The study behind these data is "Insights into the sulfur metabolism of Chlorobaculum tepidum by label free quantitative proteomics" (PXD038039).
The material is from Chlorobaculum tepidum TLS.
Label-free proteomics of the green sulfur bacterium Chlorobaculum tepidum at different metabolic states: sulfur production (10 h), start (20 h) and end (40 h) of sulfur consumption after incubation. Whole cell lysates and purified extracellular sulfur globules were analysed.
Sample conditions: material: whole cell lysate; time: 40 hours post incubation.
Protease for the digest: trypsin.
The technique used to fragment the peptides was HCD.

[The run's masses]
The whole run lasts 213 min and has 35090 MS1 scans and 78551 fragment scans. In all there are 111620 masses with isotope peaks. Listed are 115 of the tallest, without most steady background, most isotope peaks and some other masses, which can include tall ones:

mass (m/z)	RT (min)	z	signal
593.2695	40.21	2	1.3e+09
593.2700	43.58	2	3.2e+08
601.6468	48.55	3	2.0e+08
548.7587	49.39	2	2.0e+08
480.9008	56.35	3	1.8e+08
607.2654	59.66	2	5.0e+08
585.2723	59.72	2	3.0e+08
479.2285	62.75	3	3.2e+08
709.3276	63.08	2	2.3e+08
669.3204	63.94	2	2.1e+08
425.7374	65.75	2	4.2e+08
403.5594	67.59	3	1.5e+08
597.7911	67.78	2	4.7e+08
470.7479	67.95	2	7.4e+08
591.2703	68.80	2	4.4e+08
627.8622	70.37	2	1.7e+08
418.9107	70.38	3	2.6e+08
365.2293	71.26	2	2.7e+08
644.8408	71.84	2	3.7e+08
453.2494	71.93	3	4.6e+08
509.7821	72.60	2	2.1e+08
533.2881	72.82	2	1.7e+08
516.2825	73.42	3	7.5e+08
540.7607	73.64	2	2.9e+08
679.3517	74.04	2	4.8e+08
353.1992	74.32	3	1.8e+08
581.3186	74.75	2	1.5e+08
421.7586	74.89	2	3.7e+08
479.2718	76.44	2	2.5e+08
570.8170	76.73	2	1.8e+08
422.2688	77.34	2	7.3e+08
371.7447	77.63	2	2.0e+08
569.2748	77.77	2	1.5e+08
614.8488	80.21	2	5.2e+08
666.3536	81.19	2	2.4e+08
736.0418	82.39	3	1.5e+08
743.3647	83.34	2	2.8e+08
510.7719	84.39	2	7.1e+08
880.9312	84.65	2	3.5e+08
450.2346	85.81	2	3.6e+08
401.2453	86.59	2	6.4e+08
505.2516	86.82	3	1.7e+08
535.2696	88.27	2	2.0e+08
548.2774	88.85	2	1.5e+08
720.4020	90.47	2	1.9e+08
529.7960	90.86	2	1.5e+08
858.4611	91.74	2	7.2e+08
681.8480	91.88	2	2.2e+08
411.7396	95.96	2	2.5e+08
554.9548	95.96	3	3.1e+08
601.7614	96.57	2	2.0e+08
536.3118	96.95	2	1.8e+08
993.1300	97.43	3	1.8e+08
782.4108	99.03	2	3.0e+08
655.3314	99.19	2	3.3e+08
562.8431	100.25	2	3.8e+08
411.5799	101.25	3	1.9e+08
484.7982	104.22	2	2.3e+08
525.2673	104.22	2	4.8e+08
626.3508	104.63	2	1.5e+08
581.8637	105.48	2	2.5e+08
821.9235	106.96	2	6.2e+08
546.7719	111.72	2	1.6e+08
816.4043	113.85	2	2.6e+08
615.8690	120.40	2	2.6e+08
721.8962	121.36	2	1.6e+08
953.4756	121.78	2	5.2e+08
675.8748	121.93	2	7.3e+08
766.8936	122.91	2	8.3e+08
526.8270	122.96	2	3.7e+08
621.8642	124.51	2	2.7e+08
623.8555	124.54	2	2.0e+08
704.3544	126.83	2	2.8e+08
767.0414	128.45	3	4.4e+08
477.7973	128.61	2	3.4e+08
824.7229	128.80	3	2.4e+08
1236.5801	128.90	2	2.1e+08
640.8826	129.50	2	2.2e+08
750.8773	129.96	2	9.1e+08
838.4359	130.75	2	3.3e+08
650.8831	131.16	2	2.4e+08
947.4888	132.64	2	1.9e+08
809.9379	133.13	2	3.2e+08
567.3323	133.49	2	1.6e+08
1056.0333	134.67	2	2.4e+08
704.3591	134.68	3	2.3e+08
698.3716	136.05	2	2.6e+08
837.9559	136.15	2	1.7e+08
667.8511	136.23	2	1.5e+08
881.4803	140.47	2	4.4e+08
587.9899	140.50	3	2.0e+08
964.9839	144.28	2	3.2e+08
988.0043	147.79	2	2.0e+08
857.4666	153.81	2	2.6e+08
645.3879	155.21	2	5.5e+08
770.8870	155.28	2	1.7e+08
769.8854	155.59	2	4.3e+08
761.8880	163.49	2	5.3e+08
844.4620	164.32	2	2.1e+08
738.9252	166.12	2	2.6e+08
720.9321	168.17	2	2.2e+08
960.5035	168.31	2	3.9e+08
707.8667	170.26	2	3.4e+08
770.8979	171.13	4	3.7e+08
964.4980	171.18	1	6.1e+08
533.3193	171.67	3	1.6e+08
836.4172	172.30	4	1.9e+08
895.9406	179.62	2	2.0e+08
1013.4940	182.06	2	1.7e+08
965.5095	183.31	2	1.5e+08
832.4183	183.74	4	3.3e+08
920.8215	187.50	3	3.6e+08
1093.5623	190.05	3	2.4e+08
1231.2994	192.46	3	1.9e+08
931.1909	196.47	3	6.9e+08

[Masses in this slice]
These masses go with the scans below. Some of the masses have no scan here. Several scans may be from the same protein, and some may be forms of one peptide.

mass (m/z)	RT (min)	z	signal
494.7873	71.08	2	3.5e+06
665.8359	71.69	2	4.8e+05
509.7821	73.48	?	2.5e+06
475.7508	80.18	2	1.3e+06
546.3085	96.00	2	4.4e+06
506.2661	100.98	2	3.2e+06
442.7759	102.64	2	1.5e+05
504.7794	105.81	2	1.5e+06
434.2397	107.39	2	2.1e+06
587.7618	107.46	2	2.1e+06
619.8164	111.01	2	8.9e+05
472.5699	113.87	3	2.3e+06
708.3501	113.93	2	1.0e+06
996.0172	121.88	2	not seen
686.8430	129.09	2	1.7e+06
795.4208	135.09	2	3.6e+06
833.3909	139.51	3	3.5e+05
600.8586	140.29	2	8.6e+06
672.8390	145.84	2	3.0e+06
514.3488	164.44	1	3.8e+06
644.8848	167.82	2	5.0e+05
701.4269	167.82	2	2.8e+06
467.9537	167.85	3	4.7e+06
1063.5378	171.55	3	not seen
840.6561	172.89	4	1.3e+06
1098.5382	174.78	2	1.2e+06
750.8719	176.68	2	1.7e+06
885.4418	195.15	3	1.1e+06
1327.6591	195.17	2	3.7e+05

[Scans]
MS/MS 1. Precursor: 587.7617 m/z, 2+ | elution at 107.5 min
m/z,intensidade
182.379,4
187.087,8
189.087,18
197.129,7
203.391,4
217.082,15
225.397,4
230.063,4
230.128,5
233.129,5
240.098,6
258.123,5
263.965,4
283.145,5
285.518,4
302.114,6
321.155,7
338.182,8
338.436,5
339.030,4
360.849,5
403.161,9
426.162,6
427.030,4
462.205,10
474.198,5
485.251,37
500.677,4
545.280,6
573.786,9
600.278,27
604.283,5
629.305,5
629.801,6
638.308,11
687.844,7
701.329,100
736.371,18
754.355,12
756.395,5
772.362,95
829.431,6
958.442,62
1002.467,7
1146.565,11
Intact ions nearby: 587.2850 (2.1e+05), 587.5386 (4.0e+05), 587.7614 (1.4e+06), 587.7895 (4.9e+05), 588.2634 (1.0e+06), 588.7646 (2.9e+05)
Fragment ions: 338.182 (y2 +YR), 485.251 (y3 +F), 600.278 (y4 +D), 701.329 (y5 +T), 772.362 (y6 +A), 958.442 (y7 +W), 217.082 (b2 +TD), 403.161 (b3 +W), 474.198 (b4 +A), 321.155 (y2-NH3), 754.355 (y6-H2O), 189.087 (a2), 230.128 (int(WA-CO)), 258.123 (int(WA)), 302.114 (int(DW))
What it could be:
1. TDWATDFYR: 0.99

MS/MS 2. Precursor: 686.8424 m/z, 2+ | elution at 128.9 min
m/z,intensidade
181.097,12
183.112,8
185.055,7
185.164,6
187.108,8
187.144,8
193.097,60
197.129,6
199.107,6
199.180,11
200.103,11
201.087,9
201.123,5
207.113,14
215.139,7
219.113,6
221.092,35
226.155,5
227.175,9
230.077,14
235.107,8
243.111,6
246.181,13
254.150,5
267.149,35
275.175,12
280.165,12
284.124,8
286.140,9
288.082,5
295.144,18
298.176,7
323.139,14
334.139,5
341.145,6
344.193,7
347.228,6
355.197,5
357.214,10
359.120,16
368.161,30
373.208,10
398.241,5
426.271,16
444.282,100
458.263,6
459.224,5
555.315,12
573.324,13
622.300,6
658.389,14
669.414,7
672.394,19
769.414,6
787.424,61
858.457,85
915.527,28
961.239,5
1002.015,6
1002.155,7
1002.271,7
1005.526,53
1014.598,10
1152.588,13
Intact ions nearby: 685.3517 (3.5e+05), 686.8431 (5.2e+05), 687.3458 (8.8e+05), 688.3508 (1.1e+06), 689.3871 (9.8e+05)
Fragment ions: 246.181 (y2 +VK), 347.228 (y3 +T), 444.282 (y4 +P), 573.324 (y5 +E), 672.394 (y6 +V), 787.424 (y7 +D), 858.457 (y8 +A), 1005.526 (y9 +F), 1152.588 (y10 +F), 221.092 (b2 +GY), 368.161 (b3 +F), 426.271 (y4-H2O), 555.315 (y5-H2O), 769.414 (y7-H2O), 193.097 (a2), 181.097 (int(PT-H2O)), 183.112 (int(TV-H2O)), 199.107 (int(PT)), 201.123 (int(TV)), 219.113 (int(FA)), 267.149 (int(FF-CO)), 280.165 (int(PTV-H2O)), 286.140 (int(ADV)), 295.144 (int(FF)), 298.176 (int(PTV)), 334.139 (int(FAD))
What it could be:
1. GYFFADVEPTVK: 0.99

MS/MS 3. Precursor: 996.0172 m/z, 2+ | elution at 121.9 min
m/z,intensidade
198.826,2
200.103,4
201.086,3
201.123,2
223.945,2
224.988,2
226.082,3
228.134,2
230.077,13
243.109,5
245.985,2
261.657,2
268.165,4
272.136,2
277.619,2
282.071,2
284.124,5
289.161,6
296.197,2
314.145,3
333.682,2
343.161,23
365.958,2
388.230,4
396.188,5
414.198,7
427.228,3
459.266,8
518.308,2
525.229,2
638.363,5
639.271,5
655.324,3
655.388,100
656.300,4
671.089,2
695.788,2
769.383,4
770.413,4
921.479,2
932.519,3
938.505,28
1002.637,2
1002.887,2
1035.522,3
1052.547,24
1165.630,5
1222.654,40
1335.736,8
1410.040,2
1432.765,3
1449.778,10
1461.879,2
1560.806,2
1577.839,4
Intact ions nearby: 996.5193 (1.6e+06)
Fragment ions: 289.161 (y2 +NR), 388.230 (y3 +V), 459.266 (y4 +A), 655.388 (y6 +PV), 770.413 (y7 +D), 938.505 (y9 +PA), 1052.547 (y10 +N), 1165.630 (y11 +I), 1222.654 (y12 +G), 1335.736 (y13 +I), 1449.778 (y14 +N), 1577.839 (y15 +Q), 230.077 (b2 +ND), 343.161 (b3 +L), 414.198 (b4 +A), 656.300 (b6 +QN), 769.383 (b7 +I), 272.136 (y2-NH3), 638.363 (y6-NH3), 1432.765 (y14-NH3), 1560.806 (y15-NH3), 396.188 (b4-H2O), 525.229 (b5-NH3), 639.271 (b6-NH3), 921.479 (b9-H2O), 1035.522 (b10-H2O), 200.103 (int(AQ)), 228.134 (int(NI)), 243.109 (int(QN)), 268.165 (int(PVA)), 284.124 (int(PAD)), 314.145 (int(AQN)), 427.228 (int(LAQN))
What it could be:
1. NDLAQNIGINPADPVAVNR: 0.99

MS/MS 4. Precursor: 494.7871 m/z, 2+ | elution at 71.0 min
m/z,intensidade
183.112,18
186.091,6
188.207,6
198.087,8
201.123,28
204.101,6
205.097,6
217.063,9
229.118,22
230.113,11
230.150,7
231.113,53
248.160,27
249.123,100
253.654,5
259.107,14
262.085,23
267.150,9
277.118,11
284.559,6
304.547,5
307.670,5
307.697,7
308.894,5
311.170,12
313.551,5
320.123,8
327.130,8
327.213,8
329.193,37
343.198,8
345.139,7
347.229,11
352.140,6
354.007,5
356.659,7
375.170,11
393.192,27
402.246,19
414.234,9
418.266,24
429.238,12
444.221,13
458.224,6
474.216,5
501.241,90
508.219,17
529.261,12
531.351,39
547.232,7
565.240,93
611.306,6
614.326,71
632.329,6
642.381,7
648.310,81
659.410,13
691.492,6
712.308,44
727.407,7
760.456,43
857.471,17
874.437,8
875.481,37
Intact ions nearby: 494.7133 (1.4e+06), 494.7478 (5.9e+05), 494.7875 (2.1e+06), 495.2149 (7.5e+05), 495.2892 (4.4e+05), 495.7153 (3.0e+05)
Fragment ions: 248.160 (y2 +TK), 347.229 (y3 +V), 418.266 (y4 +A), 531.351 (y5 +L), 659.410 (y6 +Q), 760.456 (y7 +T), 875.481 (y8 +D), 229.118 (b2 +LD), 458.224 (b4 +TQ), 230.150 (y2-H2O), 642.381 (y6-NH3), 857.471 (y8-H2O), 429.238 (y8-H2O²⁺), 201.123 (a2), 327.130 (int(DTQ-H2O)), 343.198 (int(TQL)), 345.139 (int(DTQ)), 414.234 (int(TQLA))
What it could be:
1. LDTQLAVTK: 0.99
Looks chimeric with: EFFGDAM(ox)R (2+, m/z 494.71): 277.118 (b2), 393.192 (y3), 508.219 (y4), 565.240 (y5), 712.308 (y6)

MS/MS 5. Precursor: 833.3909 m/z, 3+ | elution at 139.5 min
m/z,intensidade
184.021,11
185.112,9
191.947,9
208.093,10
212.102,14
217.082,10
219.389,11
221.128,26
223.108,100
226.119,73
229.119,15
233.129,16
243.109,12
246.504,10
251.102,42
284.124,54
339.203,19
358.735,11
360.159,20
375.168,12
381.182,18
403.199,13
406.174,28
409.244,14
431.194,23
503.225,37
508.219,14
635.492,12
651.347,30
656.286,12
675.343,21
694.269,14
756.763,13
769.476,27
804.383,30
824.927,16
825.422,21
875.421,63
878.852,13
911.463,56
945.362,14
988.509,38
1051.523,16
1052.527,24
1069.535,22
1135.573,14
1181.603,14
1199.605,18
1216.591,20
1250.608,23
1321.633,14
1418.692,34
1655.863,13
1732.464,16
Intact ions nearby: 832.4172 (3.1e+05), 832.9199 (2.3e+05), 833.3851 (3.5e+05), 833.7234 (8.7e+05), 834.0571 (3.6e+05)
Fragment ions: 409.244 (y3 +YVK), 651.347 (y5 +NQ), 911.463 (y7 +PY), 1069.535 (y9 +GT), 1216.591 (y10 +F), 804.383 (y21³⁺), 251.102 (b2 +SY), 1051.523 (y9-H2O), 508.219 (b5-H2O), 223.108 (a2), 339.203 (int(PQI)), 375.168 (int(PYN)), 403.199 (int(FGTP)), 406.174 (int(YNQ)), 503.225 (int(PYNQ))
What it could be:
1. SYAGFTDSDPQIFGTPYNQYVK: 0.90

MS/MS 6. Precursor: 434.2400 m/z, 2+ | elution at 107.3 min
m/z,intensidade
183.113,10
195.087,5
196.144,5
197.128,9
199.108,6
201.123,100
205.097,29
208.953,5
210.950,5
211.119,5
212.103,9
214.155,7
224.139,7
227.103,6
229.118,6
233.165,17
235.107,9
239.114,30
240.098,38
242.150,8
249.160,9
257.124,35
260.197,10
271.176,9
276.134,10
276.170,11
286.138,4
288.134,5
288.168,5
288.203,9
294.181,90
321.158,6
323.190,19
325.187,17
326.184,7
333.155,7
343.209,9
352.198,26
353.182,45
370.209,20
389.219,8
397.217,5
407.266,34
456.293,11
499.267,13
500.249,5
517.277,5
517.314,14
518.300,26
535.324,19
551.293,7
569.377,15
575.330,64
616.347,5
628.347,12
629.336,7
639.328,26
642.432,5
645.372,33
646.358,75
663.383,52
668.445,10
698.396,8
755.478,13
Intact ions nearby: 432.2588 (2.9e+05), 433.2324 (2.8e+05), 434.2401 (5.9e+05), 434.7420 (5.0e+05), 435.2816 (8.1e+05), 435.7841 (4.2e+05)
Fragment ions: 294.181 (y2 +FK), 407.266 (y3 +L), 535.324 (y4 +Q), 663.383 (y5 +Q), 205.097 (b2 +GF), 333.155 (b3 +Q), 276.170 (y2-H2O), 517.314 (y4-H2O), 518.300 (y4-NH3), 646.358 (y5-NH3), 397.217 (y6-NH3²⁺), 370.209 (int(QQL)), 389.219 (int(QLF)), 517.277 (int(FQQL))
What it could be:
1. GFQQLFK: 0.99
Looks chimeric with: LSVLLPAR (2+, m/z 434.78): 201.123 (b2), 343.209 (y3), 456.293 (y4), 569.377 (y5), 668.445 (y6), 755.478 (y7)

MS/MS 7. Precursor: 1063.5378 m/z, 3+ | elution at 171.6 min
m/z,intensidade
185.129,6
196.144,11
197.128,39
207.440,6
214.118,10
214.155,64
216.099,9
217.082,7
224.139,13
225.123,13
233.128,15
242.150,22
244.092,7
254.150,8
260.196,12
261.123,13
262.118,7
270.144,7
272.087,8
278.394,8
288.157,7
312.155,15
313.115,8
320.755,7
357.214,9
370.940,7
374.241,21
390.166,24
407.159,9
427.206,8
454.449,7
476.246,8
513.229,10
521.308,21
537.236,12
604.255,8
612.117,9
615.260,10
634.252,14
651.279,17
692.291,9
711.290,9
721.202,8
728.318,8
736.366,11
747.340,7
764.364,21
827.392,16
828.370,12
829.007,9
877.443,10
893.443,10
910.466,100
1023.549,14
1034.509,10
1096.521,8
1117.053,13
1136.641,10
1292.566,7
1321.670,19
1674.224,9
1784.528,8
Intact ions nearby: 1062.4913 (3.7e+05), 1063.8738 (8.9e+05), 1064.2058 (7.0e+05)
Fragment ions: 260.196 (y2 +IK), 374.241 (y3 +N), 521.308 (y4 +F), 910.466 (y7 +PYE), 1023.549 (y8 +I), 1136.641 (y9 +L), 242.150 (b2 +QL), 357.214 (y3-NH3), 224.139 (b2-H2O), 225.123 (b2-NH3), 312.155 (b3-NH3), 513.229 (b5-H2O), 615.260 (b6-NH3), 728.318 (b7-H2O), 827.392 (b8-H2O), 828.370 (b8-NH3), 214.155 (a2), 214.118 (int(NV)), 216.099 (int(TN)), 217.082 (int(DT)), 233.128 (int(PY-CO)), 244.092 (int(DQ)), 261.123 (int(PY)), 262.118 (int(FN)), 270.144 (int(LSS-H2O)), 288.157 (int(LSS)), 390.166 (int(PYE)), 407.159 (int(DQY)), 537.236 (int(PYEF)), 651.279 (int(PYEFN)), 764.364 (int(PYEFNI))
What it could be:
1. QLSSDTNVLSSLSADQYDKLIPYEFNIK: 0.90

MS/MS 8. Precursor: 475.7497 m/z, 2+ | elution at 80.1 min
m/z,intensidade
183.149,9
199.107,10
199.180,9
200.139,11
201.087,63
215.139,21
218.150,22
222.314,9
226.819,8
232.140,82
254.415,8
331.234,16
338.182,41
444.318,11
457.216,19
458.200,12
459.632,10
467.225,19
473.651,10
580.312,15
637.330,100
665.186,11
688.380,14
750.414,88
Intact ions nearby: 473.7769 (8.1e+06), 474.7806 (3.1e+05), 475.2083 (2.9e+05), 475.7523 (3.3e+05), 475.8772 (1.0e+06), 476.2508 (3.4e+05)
Fragment ions: 338.182 (y2 +YR), 467.225 (y3 +E), 580.312 (y4 +L), 637.330 (y5 +G), 750.414 (y6 +L), 201.087 (b2 +AE)
What it could be:
1. AELGLEYR: 0.99

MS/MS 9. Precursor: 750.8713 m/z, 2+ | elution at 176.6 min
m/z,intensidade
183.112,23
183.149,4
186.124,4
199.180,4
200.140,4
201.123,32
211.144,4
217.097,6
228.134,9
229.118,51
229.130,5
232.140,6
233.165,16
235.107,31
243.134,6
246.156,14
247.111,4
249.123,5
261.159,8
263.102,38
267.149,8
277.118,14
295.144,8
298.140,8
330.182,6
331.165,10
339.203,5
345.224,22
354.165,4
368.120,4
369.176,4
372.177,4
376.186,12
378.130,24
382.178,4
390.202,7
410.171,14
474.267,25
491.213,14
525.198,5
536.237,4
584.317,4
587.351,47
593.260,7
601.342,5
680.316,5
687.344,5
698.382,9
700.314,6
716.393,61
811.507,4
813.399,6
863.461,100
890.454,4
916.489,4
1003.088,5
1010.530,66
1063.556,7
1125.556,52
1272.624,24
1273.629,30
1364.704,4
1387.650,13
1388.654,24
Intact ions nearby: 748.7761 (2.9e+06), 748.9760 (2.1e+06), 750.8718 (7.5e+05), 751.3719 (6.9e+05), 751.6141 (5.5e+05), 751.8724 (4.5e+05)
Fragment ions: 246.156 (y2 +AR), 345.224 (y3 +V), 474.267 (y4 +E), 587.351 (y5 +L), 716.393 (y6 +E), 863.461 (y7 +F), 1010.530 (y8 +F), 1125.556 (y9 +D), 1272.624 (y10 +F), 1387.650 (y11 +D), 229.118 (b2 +LD), 376.186 (b3 +F), 491.213 (b4 +D), 229.130 (y2-NH3), 698.382 (y6-H2O), 201.123 (a2), 235.107 (int(DF-CO)), 243.134 (int(EL)), 249.123 (int(FE-CO)), 263.102 (int(DF)), 267.149 (int(FF-CO)), 277.118 (int(FE)), 295.144 (int(FF)), 354.165 (int(ELE-H2O)), 372.177 (int(ELE)), 378.130 (int(DFD)), 390.202 (int(FEL)), 410.171 (int(FDF)), 525.198 (int(DFDF)), 1273.629 (y10 13C)
What it could be:
1. LDFDFFELEVAR: 0.99

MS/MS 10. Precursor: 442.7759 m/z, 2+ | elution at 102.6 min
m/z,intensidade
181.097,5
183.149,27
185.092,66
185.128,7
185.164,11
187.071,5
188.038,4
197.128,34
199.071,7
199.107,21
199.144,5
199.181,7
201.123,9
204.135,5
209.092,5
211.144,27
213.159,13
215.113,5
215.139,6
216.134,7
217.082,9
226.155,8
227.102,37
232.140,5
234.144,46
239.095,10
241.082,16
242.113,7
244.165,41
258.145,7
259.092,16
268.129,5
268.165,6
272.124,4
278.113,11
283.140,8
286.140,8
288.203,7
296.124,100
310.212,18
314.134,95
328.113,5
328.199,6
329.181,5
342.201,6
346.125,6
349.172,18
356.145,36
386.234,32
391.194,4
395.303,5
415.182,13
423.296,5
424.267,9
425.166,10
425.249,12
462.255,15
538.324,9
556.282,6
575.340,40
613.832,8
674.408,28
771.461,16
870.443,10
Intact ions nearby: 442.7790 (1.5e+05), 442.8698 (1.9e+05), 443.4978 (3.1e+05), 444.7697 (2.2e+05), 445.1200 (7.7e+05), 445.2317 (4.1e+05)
Fragment ions: 234.144 (y2 +SK), 349.172 (y3 +D), 462.255 (y4 +L), 575.340 (y5 +L), 674.408 (y6 +V), 771.461 (y7 +P), 386.234 (y7²⁺), 211.144 (b2 +LP), 310.212 (b3 +V), 423.296 (b4 +L), 216.134 (y2-H2O), 183.149 (a2), 395.303 (a4), 342.201 (int(LLD)), 538.324 (int(PVLLD))
What it could be:
1. LPVLLDSK: 0.99

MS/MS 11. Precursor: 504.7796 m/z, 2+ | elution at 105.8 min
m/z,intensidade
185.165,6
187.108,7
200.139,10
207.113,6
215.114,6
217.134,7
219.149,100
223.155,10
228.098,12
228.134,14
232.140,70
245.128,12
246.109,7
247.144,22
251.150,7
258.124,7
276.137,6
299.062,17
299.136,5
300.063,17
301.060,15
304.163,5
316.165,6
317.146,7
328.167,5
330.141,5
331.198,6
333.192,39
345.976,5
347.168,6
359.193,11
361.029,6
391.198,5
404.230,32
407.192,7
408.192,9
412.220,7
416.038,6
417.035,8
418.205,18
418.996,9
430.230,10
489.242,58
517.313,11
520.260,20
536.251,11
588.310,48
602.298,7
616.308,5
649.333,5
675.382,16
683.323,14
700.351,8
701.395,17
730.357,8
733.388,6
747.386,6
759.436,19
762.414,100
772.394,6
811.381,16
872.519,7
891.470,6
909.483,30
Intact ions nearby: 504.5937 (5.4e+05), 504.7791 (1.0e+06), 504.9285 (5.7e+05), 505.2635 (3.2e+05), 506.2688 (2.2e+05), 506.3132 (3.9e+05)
Fragment ions: 333.192 (y2 +WK), 404.230 (y3 +A), 517.313 (y4 +I), 675.382 (y6 +SA), 762.414 (y7 +S), 909.483 (y8 +F), 247.144 (b2 +VF), 891.470 (y8-H2O), 316.165 (b3-H2O), 219.149 (a2), 228.098 (int(SSA-H2O)), 246.109 (int(SSA)), 359.193 (int(SSAI))
What it could be:
1. VFSSAIAWK: 0.99

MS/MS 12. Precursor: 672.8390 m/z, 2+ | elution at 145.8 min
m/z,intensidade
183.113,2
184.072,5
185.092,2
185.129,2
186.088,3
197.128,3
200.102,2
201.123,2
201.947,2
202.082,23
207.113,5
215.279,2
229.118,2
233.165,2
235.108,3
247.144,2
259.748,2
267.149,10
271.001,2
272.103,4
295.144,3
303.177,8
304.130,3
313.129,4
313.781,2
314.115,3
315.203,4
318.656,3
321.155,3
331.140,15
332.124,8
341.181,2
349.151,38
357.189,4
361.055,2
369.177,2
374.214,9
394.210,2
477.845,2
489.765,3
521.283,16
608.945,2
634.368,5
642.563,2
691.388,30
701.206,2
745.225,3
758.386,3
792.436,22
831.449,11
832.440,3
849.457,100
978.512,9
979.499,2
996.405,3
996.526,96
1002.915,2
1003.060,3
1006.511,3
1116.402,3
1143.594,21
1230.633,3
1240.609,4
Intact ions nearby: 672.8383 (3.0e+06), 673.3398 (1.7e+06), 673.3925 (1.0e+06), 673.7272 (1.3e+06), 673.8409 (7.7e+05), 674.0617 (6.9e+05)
Fragment ions: 303.177 (y3 +GAR), 374.214 (y4 +A), 521.283 (y5 +F), 634.368 (y6 +L), 691.388 (y7 +G), 792.436 (y8 +T), 849.457 (y9 +G), 996.526 (y10 +F), 1143.594 (y11 +F), 1230.633 (y12 +S), 202.082 (b2 +NS), 349.151 (b3 +F), 357.189 (y4-NH3), 831.449 (y9-H2O), 978.512 (y10-H2O), 979.499 (y10-NH3), 489.765 (y10-H2O²⁺), 184.072 (b2-H2O), 331.140 (b3-H2O), 332.124 (b3-NH3), 321.155 (a3), 200.102 (int(AGA)), 207.113 (int(SF-CO)), 235.108 (int(SF)), 267.149 (int(FF-CO)), 295.144 (int(FF))
What it could be:
1. NSFFGTGLFAGAR: 0.99

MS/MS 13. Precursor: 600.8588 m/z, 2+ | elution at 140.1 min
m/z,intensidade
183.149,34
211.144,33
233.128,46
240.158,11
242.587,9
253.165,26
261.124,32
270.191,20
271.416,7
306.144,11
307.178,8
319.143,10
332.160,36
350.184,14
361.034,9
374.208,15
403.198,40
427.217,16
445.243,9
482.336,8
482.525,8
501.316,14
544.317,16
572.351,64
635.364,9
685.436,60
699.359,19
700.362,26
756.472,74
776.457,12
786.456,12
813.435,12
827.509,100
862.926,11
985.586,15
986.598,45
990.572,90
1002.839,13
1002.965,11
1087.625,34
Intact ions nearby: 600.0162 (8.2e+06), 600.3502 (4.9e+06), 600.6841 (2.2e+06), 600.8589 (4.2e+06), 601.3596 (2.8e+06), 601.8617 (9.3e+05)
Fragment ions: 501.316 (y5), 572.351 (y6 +A), 685.436 (y7 +I), 756.472 (y8 +A), 827.509 (y9 +A), 990.572 (y10 +Y), 1087.625 (y11 +P), 544.317 (y11²⁺), 211.144 (b2 +IP), 374.208 (b3 +Y), 445.243 (b4 +A), 183.149 (a2), 233.128 (int(PY-CO)), 261.124 (int(PY)), 306.144 (int(YAA)), 332.160 (int(PYA)), 403.198 (int(PYAA))
What it could be:
1. IPYAAIAAAIAR: 0.99

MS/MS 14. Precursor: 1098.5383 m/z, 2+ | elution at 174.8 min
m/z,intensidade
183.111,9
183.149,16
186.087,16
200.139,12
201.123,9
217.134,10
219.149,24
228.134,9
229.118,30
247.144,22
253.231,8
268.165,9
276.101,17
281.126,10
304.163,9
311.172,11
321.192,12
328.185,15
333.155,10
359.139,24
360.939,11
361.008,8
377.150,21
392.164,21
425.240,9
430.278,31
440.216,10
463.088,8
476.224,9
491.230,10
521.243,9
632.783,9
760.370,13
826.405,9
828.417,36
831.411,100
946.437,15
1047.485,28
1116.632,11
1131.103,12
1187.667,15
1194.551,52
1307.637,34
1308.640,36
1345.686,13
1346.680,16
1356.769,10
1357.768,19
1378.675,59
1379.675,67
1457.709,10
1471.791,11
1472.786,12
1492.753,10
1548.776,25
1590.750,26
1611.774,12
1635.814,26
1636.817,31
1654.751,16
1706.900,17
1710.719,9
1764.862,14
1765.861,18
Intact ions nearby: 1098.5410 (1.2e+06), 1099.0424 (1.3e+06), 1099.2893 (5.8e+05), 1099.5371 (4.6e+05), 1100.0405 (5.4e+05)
Fragment ions: 476.224 (y3 +WDR), 760.370 (y6 +GNI), 831.411 (y7 +A), 946.437 (y8 +D), 1047.485 (y9 +T), 1194.551 (y10 +F), 1307.637 (y11 +L), 1378.675 (y12 +A), 1548.776 (y14 +GI), 1635.814 (y15 +S), 1764.862 (y16 +E), 247.144 (b2 +VF), 304.163 (b3 +G), 1590.750 (b16-NH3), 219.149 (a2), 333.155 (int(FGQ)), 1308.640 (y11 13C), 1379.675 (y12 13C), 1636.817 (y15 13C), 1765.861 (y16 13C)
What it could be:
1. VFGQESGIALFTDAGNIWDR: 0.99

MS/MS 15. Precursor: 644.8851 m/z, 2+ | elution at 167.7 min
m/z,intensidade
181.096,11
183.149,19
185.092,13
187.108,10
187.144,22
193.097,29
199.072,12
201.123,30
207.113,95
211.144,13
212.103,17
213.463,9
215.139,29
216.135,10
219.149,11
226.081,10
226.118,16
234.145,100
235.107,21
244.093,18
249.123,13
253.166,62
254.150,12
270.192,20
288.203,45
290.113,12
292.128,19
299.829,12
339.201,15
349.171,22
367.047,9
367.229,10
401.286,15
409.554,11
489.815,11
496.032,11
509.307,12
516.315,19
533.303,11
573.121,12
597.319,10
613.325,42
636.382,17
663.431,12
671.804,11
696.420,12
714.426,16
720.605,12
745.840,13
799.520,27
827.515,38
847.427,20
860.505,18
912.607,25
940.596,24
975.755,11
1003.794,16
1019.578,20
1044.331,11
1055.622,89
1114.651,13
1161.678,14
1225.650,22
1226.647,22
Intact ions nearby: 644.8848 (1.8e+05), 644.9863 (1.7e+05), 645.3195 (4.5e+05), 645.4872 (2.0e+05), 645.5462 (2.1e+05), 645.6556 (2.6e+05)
Fragment ions: 234.145 (y2 +SK), 349.171 (y3 +D), 1019.578 (y9), 270.192 (b2 +LR), 714.426 (b6), 827.515 (b7 +L), 940.596 (b8 +I), 1055.622 (b9 +D), 216.135 (y2-H2O), 253.166 (b2-NH3), 696.420 (b6-H2O), 799.520 (a7), 912.607 (a8)
What it could be:
1. LRPLFSLIDSK: 0.99

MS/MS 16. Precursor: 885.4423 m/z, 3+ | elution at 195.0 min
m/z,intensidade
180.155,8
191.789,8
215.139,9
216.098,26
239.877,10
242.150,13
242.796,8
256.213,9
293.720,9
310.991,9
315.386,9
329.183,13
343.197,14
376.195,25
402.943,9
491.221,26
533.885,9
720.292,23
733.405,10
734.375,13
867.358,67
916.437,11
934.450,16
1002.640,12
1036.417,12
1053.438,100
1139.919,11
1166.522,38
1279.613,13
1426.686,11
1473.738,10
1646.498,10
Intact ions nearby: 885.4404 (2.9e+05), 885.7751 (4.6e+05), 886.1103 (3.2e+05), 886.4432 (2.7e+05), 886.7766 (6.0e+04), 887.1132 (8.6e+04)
Fragment ions: 376.195 (y3 +SNR), 491.221 (y4 +D), 720.292 (y6 +ND), 867.358 (y7 +F), 1053.438 (y8 +W), 1166.522 (y9 +L), 1279.613 (y10 +L), 242.150 (b3 +AAV), 343.197 (b4 +T), 734.375 (b7 +LDY), 934.450 (b9 +AE), 1036.417 (y8-NH3), 916.437 (b9-H2O), 215.139 (int(TL)), 216.098 (int(SQ)), 329.183 (int(LSQ))
What it could be:
1. AAVTLDYAELLSQLLWFNDDSNR: 0.99

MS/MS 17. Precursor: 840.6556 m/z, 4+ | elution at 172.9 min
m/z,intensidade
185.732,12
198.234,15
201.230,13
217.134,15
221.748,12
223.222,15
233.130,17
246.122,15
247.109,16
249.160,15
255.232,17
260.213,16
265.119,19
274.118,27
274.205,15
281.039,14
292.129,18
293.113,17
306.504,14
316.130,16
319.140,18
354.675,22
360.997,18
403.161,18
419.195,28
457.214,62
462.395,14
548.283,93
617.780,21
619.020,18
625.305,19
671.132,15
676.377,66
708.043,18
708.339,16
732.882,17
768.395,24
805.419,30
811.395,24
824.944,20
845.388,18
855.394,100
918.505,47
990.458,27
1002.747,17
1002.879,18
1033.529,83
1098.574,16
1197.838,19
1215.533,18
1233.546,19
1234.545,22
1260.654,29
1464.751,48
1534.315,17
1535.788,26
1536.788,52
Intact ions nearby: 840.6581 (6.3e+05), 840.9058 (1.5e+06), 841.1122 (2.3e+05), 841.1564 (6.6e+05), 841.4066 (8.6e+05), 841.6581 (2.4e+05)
Fragment ions: 548.283 (y4), 676.377 (y5 +K), 805.419 (y6 +E), 918.505 (y7 +L), 1033.529 (y8 +D), 1260.654 (y10 +NI), 1464.751 (y12 +GF), 732.882 (y12²⁺), 1535.788 (y13 +A), 768.395 (y13²⁺), 824.944 (y14²⁺ +L), 457.214 (b4), 625.305 (b6 +PA), 855.394 (b8 +TE), 1233.546 (b11 +YQS), 708.339 (b7-H2O), 354.675 (b7-H2O²⁺), 419.195 (b8-H2O²⁺), 1215.533 (b11-H2O), 246.122 (int(SW-CO)), 265.119 (int(EY-CO)), 274.118 (int(SW)), 292.129 (int(YQ)), 293.113 (int(EY)), 316.130 (int(WE)), 319.140 (int(GFN)), 403.161 (int(SWE)), 1234.545 (b11 13C)
What it could be:
1. RADNPATEYQSWEYLAGFNIDLEKPFER: 0.90

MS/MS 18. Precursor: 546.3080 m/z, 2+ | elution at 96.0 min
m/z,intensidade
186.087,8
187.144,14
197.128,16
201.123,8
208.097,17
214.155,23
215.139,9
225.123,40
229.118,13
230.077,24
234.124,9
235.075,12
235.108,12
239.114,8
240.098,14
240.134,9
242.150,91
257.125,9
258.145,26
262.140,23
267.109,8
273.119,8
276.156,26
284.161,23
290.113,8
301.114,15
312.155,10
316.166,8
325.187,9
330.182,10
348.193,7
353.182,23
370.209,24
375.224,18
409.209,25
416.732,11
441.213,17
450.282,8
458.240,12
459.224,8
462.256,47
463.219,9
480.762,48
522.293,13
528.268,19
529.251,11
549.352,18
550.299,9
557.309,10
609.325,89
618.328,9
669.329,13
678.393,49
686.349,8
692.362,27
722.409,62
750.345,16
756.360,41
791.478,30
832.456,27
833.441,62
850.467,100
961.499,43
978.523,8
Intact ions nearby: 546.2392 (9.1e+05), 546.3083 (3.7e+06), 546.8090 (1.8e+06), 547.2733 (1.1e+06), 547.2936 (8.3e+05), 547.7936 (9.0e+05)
Fragment ions: 276.156 (y2 +EK), 375.224 (y3 +V), 462.256 (y4 +S), 609.325 (y5 +F), 722.409 (y6 +I), 850.467 (y7 +Q), 978.523 (y8 +Q), 242.150 (b2 +LQ), 370.209 (b3 +Q), 258.145 (y2-H2O), 832.456 (y7-H2O), 833.441 (y7-NH3), 416.732 (y7-H2O²⁺), 961.499 (y8-NH3), 480.762 (y8-H2O²⁺), 225.123 (b2-NH3), 353.182 (b3-NH3), 214.155 (a2), 201.123 (int(VE-CO)), 229.118 (int(VE)), 235.108 (int(FS)), 257.125 (int(QQ)), 330.182 (int(IFS-H2O)), 348.193 (int(IFS)), 463.219 (int(FSVE))
What it could be:
1. LQQIFSVEK: 0.99
Looks chimeric with: DGYSM(ox)IFDK (2+, m/z 546.24): 262.140 (y2), 409.209 (y3), 522.293 (y4), 669.329 (y5), 756.360 (y6)

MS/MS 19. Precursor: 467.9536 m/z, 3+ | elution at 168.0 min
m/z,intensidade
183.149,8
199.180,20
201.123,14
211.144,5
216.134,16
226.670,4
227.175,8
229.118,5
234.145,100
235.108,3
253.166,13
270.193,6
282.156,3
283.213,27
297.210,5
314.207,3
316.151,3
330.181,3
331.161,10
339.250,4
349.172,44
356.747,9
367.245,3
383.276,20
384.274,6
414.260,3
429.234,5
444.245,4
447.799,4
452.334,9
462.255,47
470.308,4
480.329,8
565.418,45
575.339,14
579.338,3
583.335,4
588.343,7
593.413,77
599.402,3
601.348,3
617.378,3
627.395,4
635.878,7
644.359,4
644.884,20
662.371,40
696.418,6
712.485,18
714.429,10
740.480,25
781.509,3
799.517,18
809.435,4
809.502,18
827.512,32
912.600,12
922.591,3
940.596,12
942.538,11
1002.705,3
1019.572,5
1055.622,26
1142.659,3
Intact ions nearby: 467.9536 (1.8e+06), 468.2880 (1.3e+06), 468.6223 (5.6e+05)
Relative to scan 15, the neutral mass is about 113.08 Da heavier. The two peak together, so the shorter may have broken off the longer in the ion source. Recurring here: scan 15's y2, y3 and y9. Shifted by that mass: scan 15's b2 to 383.276 (b3 here), b6 to 827.512 (b7 here), b7 to 940.596 (b8 here).
Fragment ions: 234.145 (y2 +SK), 349.172 (y3 +D), 462.255 (y4 +I), 575.339 (y5 +L), 662.371 (y6 +S), 809.435 (y7 +F), 1019.572 (y9 +PL), 588.343 (y10²⁺ +R), 644.884 (y11²⁺ +L), 227.175 (b2 +IL), 383.276 (b3 +R), 480.329 (b4 +P), 593.413 (b5 +L), 297.210 (b5²⁺), 740.480 (b6 +F), 827.512 (b7 +S), 414.260 (b7²⁺), 940.596 (b8 +L), 216.134 (y2-H2O), 331.161 (y3-H2O), 444.245 (y4-H2O), 644.359 (y6-H2O), 579.338 (y10-H2O²⁺), 635.878 (y11-H2O²⁺), 809.502 (b7-H2O), 922.591 (b8-H2O), 199.180 (a2), 452.334 (a4), 565.418 (a5), 712.485 (a6), 799.517 (a7), 912.600 (a8), 183.149 (int(PL-CO)), 201.123 (int(SL)), 211.144 (int(PL)), 229.118 (int(ID)), 235.108 (int(FS)), 270.193 (int(LR)), 314.207 (int(SLI)), 316.151 (int(IDS)), 367.245 (int(LRP)), 429.234 (int(SLID))
What it could be:
1. ILRPLFSLIDSK: 0.99

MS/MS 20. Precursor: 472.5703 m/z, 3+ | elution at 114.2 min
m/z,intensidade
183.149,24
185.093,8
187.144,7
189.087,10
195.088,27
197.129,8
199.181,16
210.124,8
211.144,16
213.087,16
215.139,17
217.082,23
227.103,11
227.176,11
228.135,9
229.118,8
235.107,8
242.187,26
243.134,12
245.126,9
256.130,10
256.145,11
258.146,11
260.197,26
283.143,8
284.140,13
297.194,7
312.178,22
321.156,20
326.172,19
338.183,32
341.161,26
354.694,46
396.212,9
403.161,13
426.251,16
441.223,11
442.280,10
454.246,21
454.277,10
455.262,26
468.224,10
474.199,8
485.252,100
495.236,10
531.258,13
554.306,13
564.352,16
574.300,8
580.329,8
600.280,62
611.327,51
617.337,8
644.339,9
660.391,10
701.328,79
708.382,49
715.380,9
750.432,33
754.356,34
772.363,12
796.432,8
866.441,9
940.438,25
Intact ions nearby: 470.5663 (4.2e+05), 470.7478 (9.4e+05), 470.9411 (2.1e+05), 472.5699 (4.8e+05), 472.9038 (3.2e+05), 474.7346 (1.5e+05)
Relative to scan 1, the neutral mass is about 241.18 Da heavier. The peaks in common include that scan's y2, y3, y4, y5 and y6. Moved by the same mass: scan 1's b3 to 644.339 (b5 here), b4 to 715.380 (b6 here).
Fragment ions: 338.183 (y2 +YR), 485.252 (y3 +F), 600.280 (y4 +D), 701.328 (y5 +T), 772.363 (y6 +A), 242.187 (b2 +IK), 644.339 (b5 +TDW), 715.380 (b6 +A), 321.156 (y2-NH3), 468.224 (y3-NH3), 754.356 (y6-H2O), 940.438 (y7-H2O), 403.161 (int(TDW)), 474.199 (int(TDWA)), 531.258 (int(KTDW))
What it could be:
1. IKTDWATDFYR: 0.99

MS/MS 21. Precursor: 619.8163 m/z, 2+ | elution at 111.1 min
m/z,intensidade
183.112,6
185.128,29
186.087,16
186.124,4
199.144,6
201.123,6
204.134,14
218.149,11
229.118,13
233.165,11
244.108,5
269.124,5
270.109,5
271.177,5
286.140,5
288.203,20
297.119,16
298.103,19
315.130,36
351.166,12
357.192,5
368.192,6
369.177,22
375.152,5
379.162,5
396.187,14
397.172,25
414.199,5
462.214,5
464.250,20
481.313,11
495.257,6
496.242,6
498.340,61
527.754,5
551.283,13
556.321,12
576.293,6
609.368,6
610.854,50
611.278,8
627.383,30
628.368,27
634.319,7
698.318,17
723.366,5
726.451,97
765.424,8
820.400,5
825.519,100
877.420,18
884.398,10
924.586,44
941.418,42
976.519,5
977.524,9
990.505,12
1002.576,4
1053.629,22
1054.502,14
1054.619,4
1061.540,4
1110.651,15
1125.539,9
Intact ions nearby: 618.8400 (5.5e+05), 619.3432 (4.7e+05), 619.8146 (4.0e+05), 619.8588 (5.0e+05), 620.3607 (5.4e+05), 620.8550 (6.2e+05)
Fragment ions: 204.134 (y2 +GK), 464.250 (y4 +PY), 551.283 (y5 +S), 698.318 (y6 +M(ox)), 884.398 (y7 +W), 941.418 (y8 +G), 1054.502 (y9 +L), 527.754 (y9²⁺), 1125.539 (y10 +A), 185.128 (b2 +IA), 186.124 (y2-H2O), 634.319 (y6-CH4SO), 820.400 (y7-CH4SO), 877.420 (y8-CH4SO), 990.505 (y9-CH4SO), 1061.540 (y10-CH4SO)
What it could be:
1. IALGWM(ox)SPYGK: 0.99
Looks chimeric with: QGEVVVEPLIR (2+, m/z 619.86): 186.087 (b2), 288.203 (y2), 315.130 (b3), 414.199 (b4), 498.340 (y4), 627.383 (y5), 726.451 (y6), 825.519 (y7), 924.586 (y8), 1053.629 (y9), 1110.651 (y10)

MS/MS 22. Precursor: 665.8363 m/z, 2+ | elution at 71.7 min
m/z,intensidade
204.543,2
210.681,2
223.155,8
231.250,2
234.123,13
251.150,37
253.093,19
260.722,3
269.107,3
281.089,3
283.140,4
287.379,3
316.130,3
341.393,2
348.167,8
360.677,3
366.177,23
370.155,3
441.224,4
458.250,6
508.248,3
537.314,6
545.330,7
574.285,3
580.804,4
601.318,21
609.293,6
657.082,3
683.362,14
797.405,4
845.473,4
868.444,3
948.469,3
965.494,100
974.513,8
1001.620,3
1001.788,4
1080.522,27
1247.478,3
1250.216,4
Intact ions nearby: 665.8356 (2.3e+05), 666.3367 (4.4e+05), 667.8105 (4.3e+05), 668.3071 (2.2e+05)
Fragment ions: 458.250 (y3 +PWR), 683.362 (y5 +PQ), 797.405 (y6 +N), 868.444 (y7 +A), 965.494 (y8 +P), 1080.522 (y9 +D), 609.293 (y10²⁺ +H), 251.150 (b2 +LH), 366.177 (b3 +D), 441.224 (y3-NH3), 948.469 (y8-NH3), 348.167 (b3-H2O), 223.155 (a2), 253.093 (int(HD)), 283.140 (int(PAN)), 508.248 (int(PANPQ))
What it could be:
1. LHDPANPQPWR: 0.99

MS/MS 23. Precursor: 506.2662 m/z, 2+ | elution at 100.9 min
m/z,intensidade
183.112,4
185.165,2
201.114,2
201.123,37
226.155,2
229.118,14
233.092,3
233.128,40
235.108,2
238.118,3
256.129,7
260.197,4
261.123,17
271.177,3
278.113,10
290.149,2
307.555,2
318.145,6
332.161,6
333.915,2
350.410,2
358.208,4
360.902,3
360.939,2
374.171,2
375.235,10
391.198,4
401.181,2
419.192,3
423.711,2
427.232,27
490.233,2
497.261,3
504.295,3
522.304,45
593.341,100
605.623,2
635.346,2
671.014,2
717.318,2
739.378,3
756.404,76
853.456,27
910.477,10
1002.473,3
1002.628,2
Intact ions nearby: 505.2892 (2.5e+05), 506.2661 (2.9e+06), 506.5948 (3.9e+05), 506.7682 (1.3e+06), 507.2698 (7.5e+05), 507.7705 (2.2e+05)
Fragment ions: 375.235 (y3 +SLR), 522.304 (y4 +F), 593.341 (y5 +A), 756.404 (y6 +Y), 853.456 (y7 +P), 427.232 (y7²⁺), 910.477 (y8 +G), 256.129 (b3 +TGP), 419.192 (b4 +Y), 490.233 (b5 +A), 271.177 (y2-NH3), 358.208 (y3-NH3), 504.295 (y4-H2O), 739.378 (y6-NH3), 238.118 (b3-H2O), 401.181 (b4-H2O), 391.198 (a4), 497.261 (prec-H2O²⁺), 183.112 (int(SL-H2O)), 201.123 (int(SL)), 233.128 (int(PY-CO)), 235.108 (int(YA)), 261.123 (int(PY)), 318.145 (int(GPY)), 332.161 (int(PYA))
What it could be:
1. TGPYAFSLR: 0.99

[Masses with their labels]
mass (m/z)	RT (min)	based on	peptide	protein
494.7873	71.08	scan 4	LDTQLAVTK	POTRA domain-containing protein (Q8KBW3)
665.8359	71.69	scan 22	LHDPANPQPWR	POTRA domain-containing protein (Q8KBW3)
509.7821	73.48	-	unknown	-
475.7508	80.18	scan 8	AELGLEYR	POTRA domain-containing protein (Q8KBW3)
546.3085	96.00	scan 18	LQQIFSVEK	POTRA domain-containing protein (Q8KBW3)
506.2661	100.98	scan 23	TGPYAFSLR	POTRA domain-containing protein (Q8KBW3)
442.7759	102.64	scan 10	LPVLLDSK	POTRA domain-containing protein (Q8KBW3)
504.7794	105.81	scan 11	VFSSAIAWK	POTRA domain-containing protein (Q8KBW3)
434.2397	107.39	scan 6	GFQQLFK	POTRA domain-containing protein (Q8KBW3)
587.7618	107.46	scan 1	TDWATDFYR	CRISPR-associated protein, CT1973 family (Q8KB25)
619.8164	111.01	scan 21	IALGWM(ox)SPYGK	POTRA domain-containing protein (Q8KBW3)
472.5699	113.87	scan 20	IKTDWATDFYR	CRISPR-associated protein, CT1973 family (Q8KB25)
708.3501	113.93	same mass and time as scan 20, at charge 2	IKTDWATDFYR	CRISPR-associated protein, CT1973 family (Q8KB25)
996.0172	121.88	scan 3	NDLAQNIGINPADPVAVNR	POTRA domain-containing protein (Q8KBW3)
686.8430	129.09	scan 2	GYFFADVEPTVK	POTRA domain-containing protein (Q8KBW3)
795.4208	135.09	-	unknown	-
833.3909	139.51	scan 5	SYAGFTDSDPQIFGTPYNQYVK	POTRA domain-containing protein (Q8KBW3)
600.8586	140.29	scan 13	IPYAAIAAAIAR	CRISPR-associated protein, CT1973 family (Q8KB25)
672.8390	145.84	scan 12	NSFFGTGLFAGAR	POTRA domain-containing protein (Q8KBW3)
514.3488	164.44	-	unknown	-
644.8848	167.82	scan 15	LRPLFSLIDSK	CRISPR-associated protein, CT1973 family (Q8KB25)
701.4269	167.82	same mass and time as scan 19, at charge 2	ILRPLFSLIDSK	CRISPR-associated protein, CT1973 family (Q8KB25)
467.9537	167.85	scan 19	ILRPLFSLIDSK	CRISPR-associated protein, CT1973 family (Q8KB25)
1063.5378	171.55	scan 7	QLSSDTNVLSSLSADQYDKLIPYEFNIK	POTRA domain-containing protein (Q8KBW3)
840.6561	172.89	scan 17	RADNPATEYQSWEYLAGFNIDLEKPFER	CRISPR-associated protein, CT1973 family (Q8KB25)
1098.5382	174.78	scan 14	VFGQESGIALFTDAGNIWDR	POTRA domain-containing protein (Q8KBW3)
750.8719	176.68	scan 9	LDFDFFELEVAR	POTRA domain-containing protein (Q8KBW3)
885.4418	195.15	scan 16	AAVTLDYAELLSQLLWFNDDSNR	CRISPR-associated protein, CT1973 family (Q8KB25)
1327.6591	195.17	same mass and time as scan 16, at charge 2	AAVTLDYAELLSQLLWFNDDSNR	CRISPR-associated protein, CT1973 family (Q8KB25)

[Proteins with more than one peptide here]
- Scans 1, 13, 15, 16, 17, 19 and 20: 7 peptides of CRISPR-associated protein, CT1973 family (CT1973, Q8KB25). These scans cover residues 35-74 and 121-166 of its 178 residues.
- Scans 2, 3, 4, 5, 6, 7, 8, 9, 10, 11, 12, 14, 18, 21, 22 and 23: 16 peptides of POTRA domain-containing protein (CT1669, Q8KBW3). These scans cover residues 71-83, 106-117, 165-173, 264-272, 366-393, 419-426, 444-455, 461-486, 545-575, 587-597, 642-649, 655-683 and 714-724 of its 743 residues.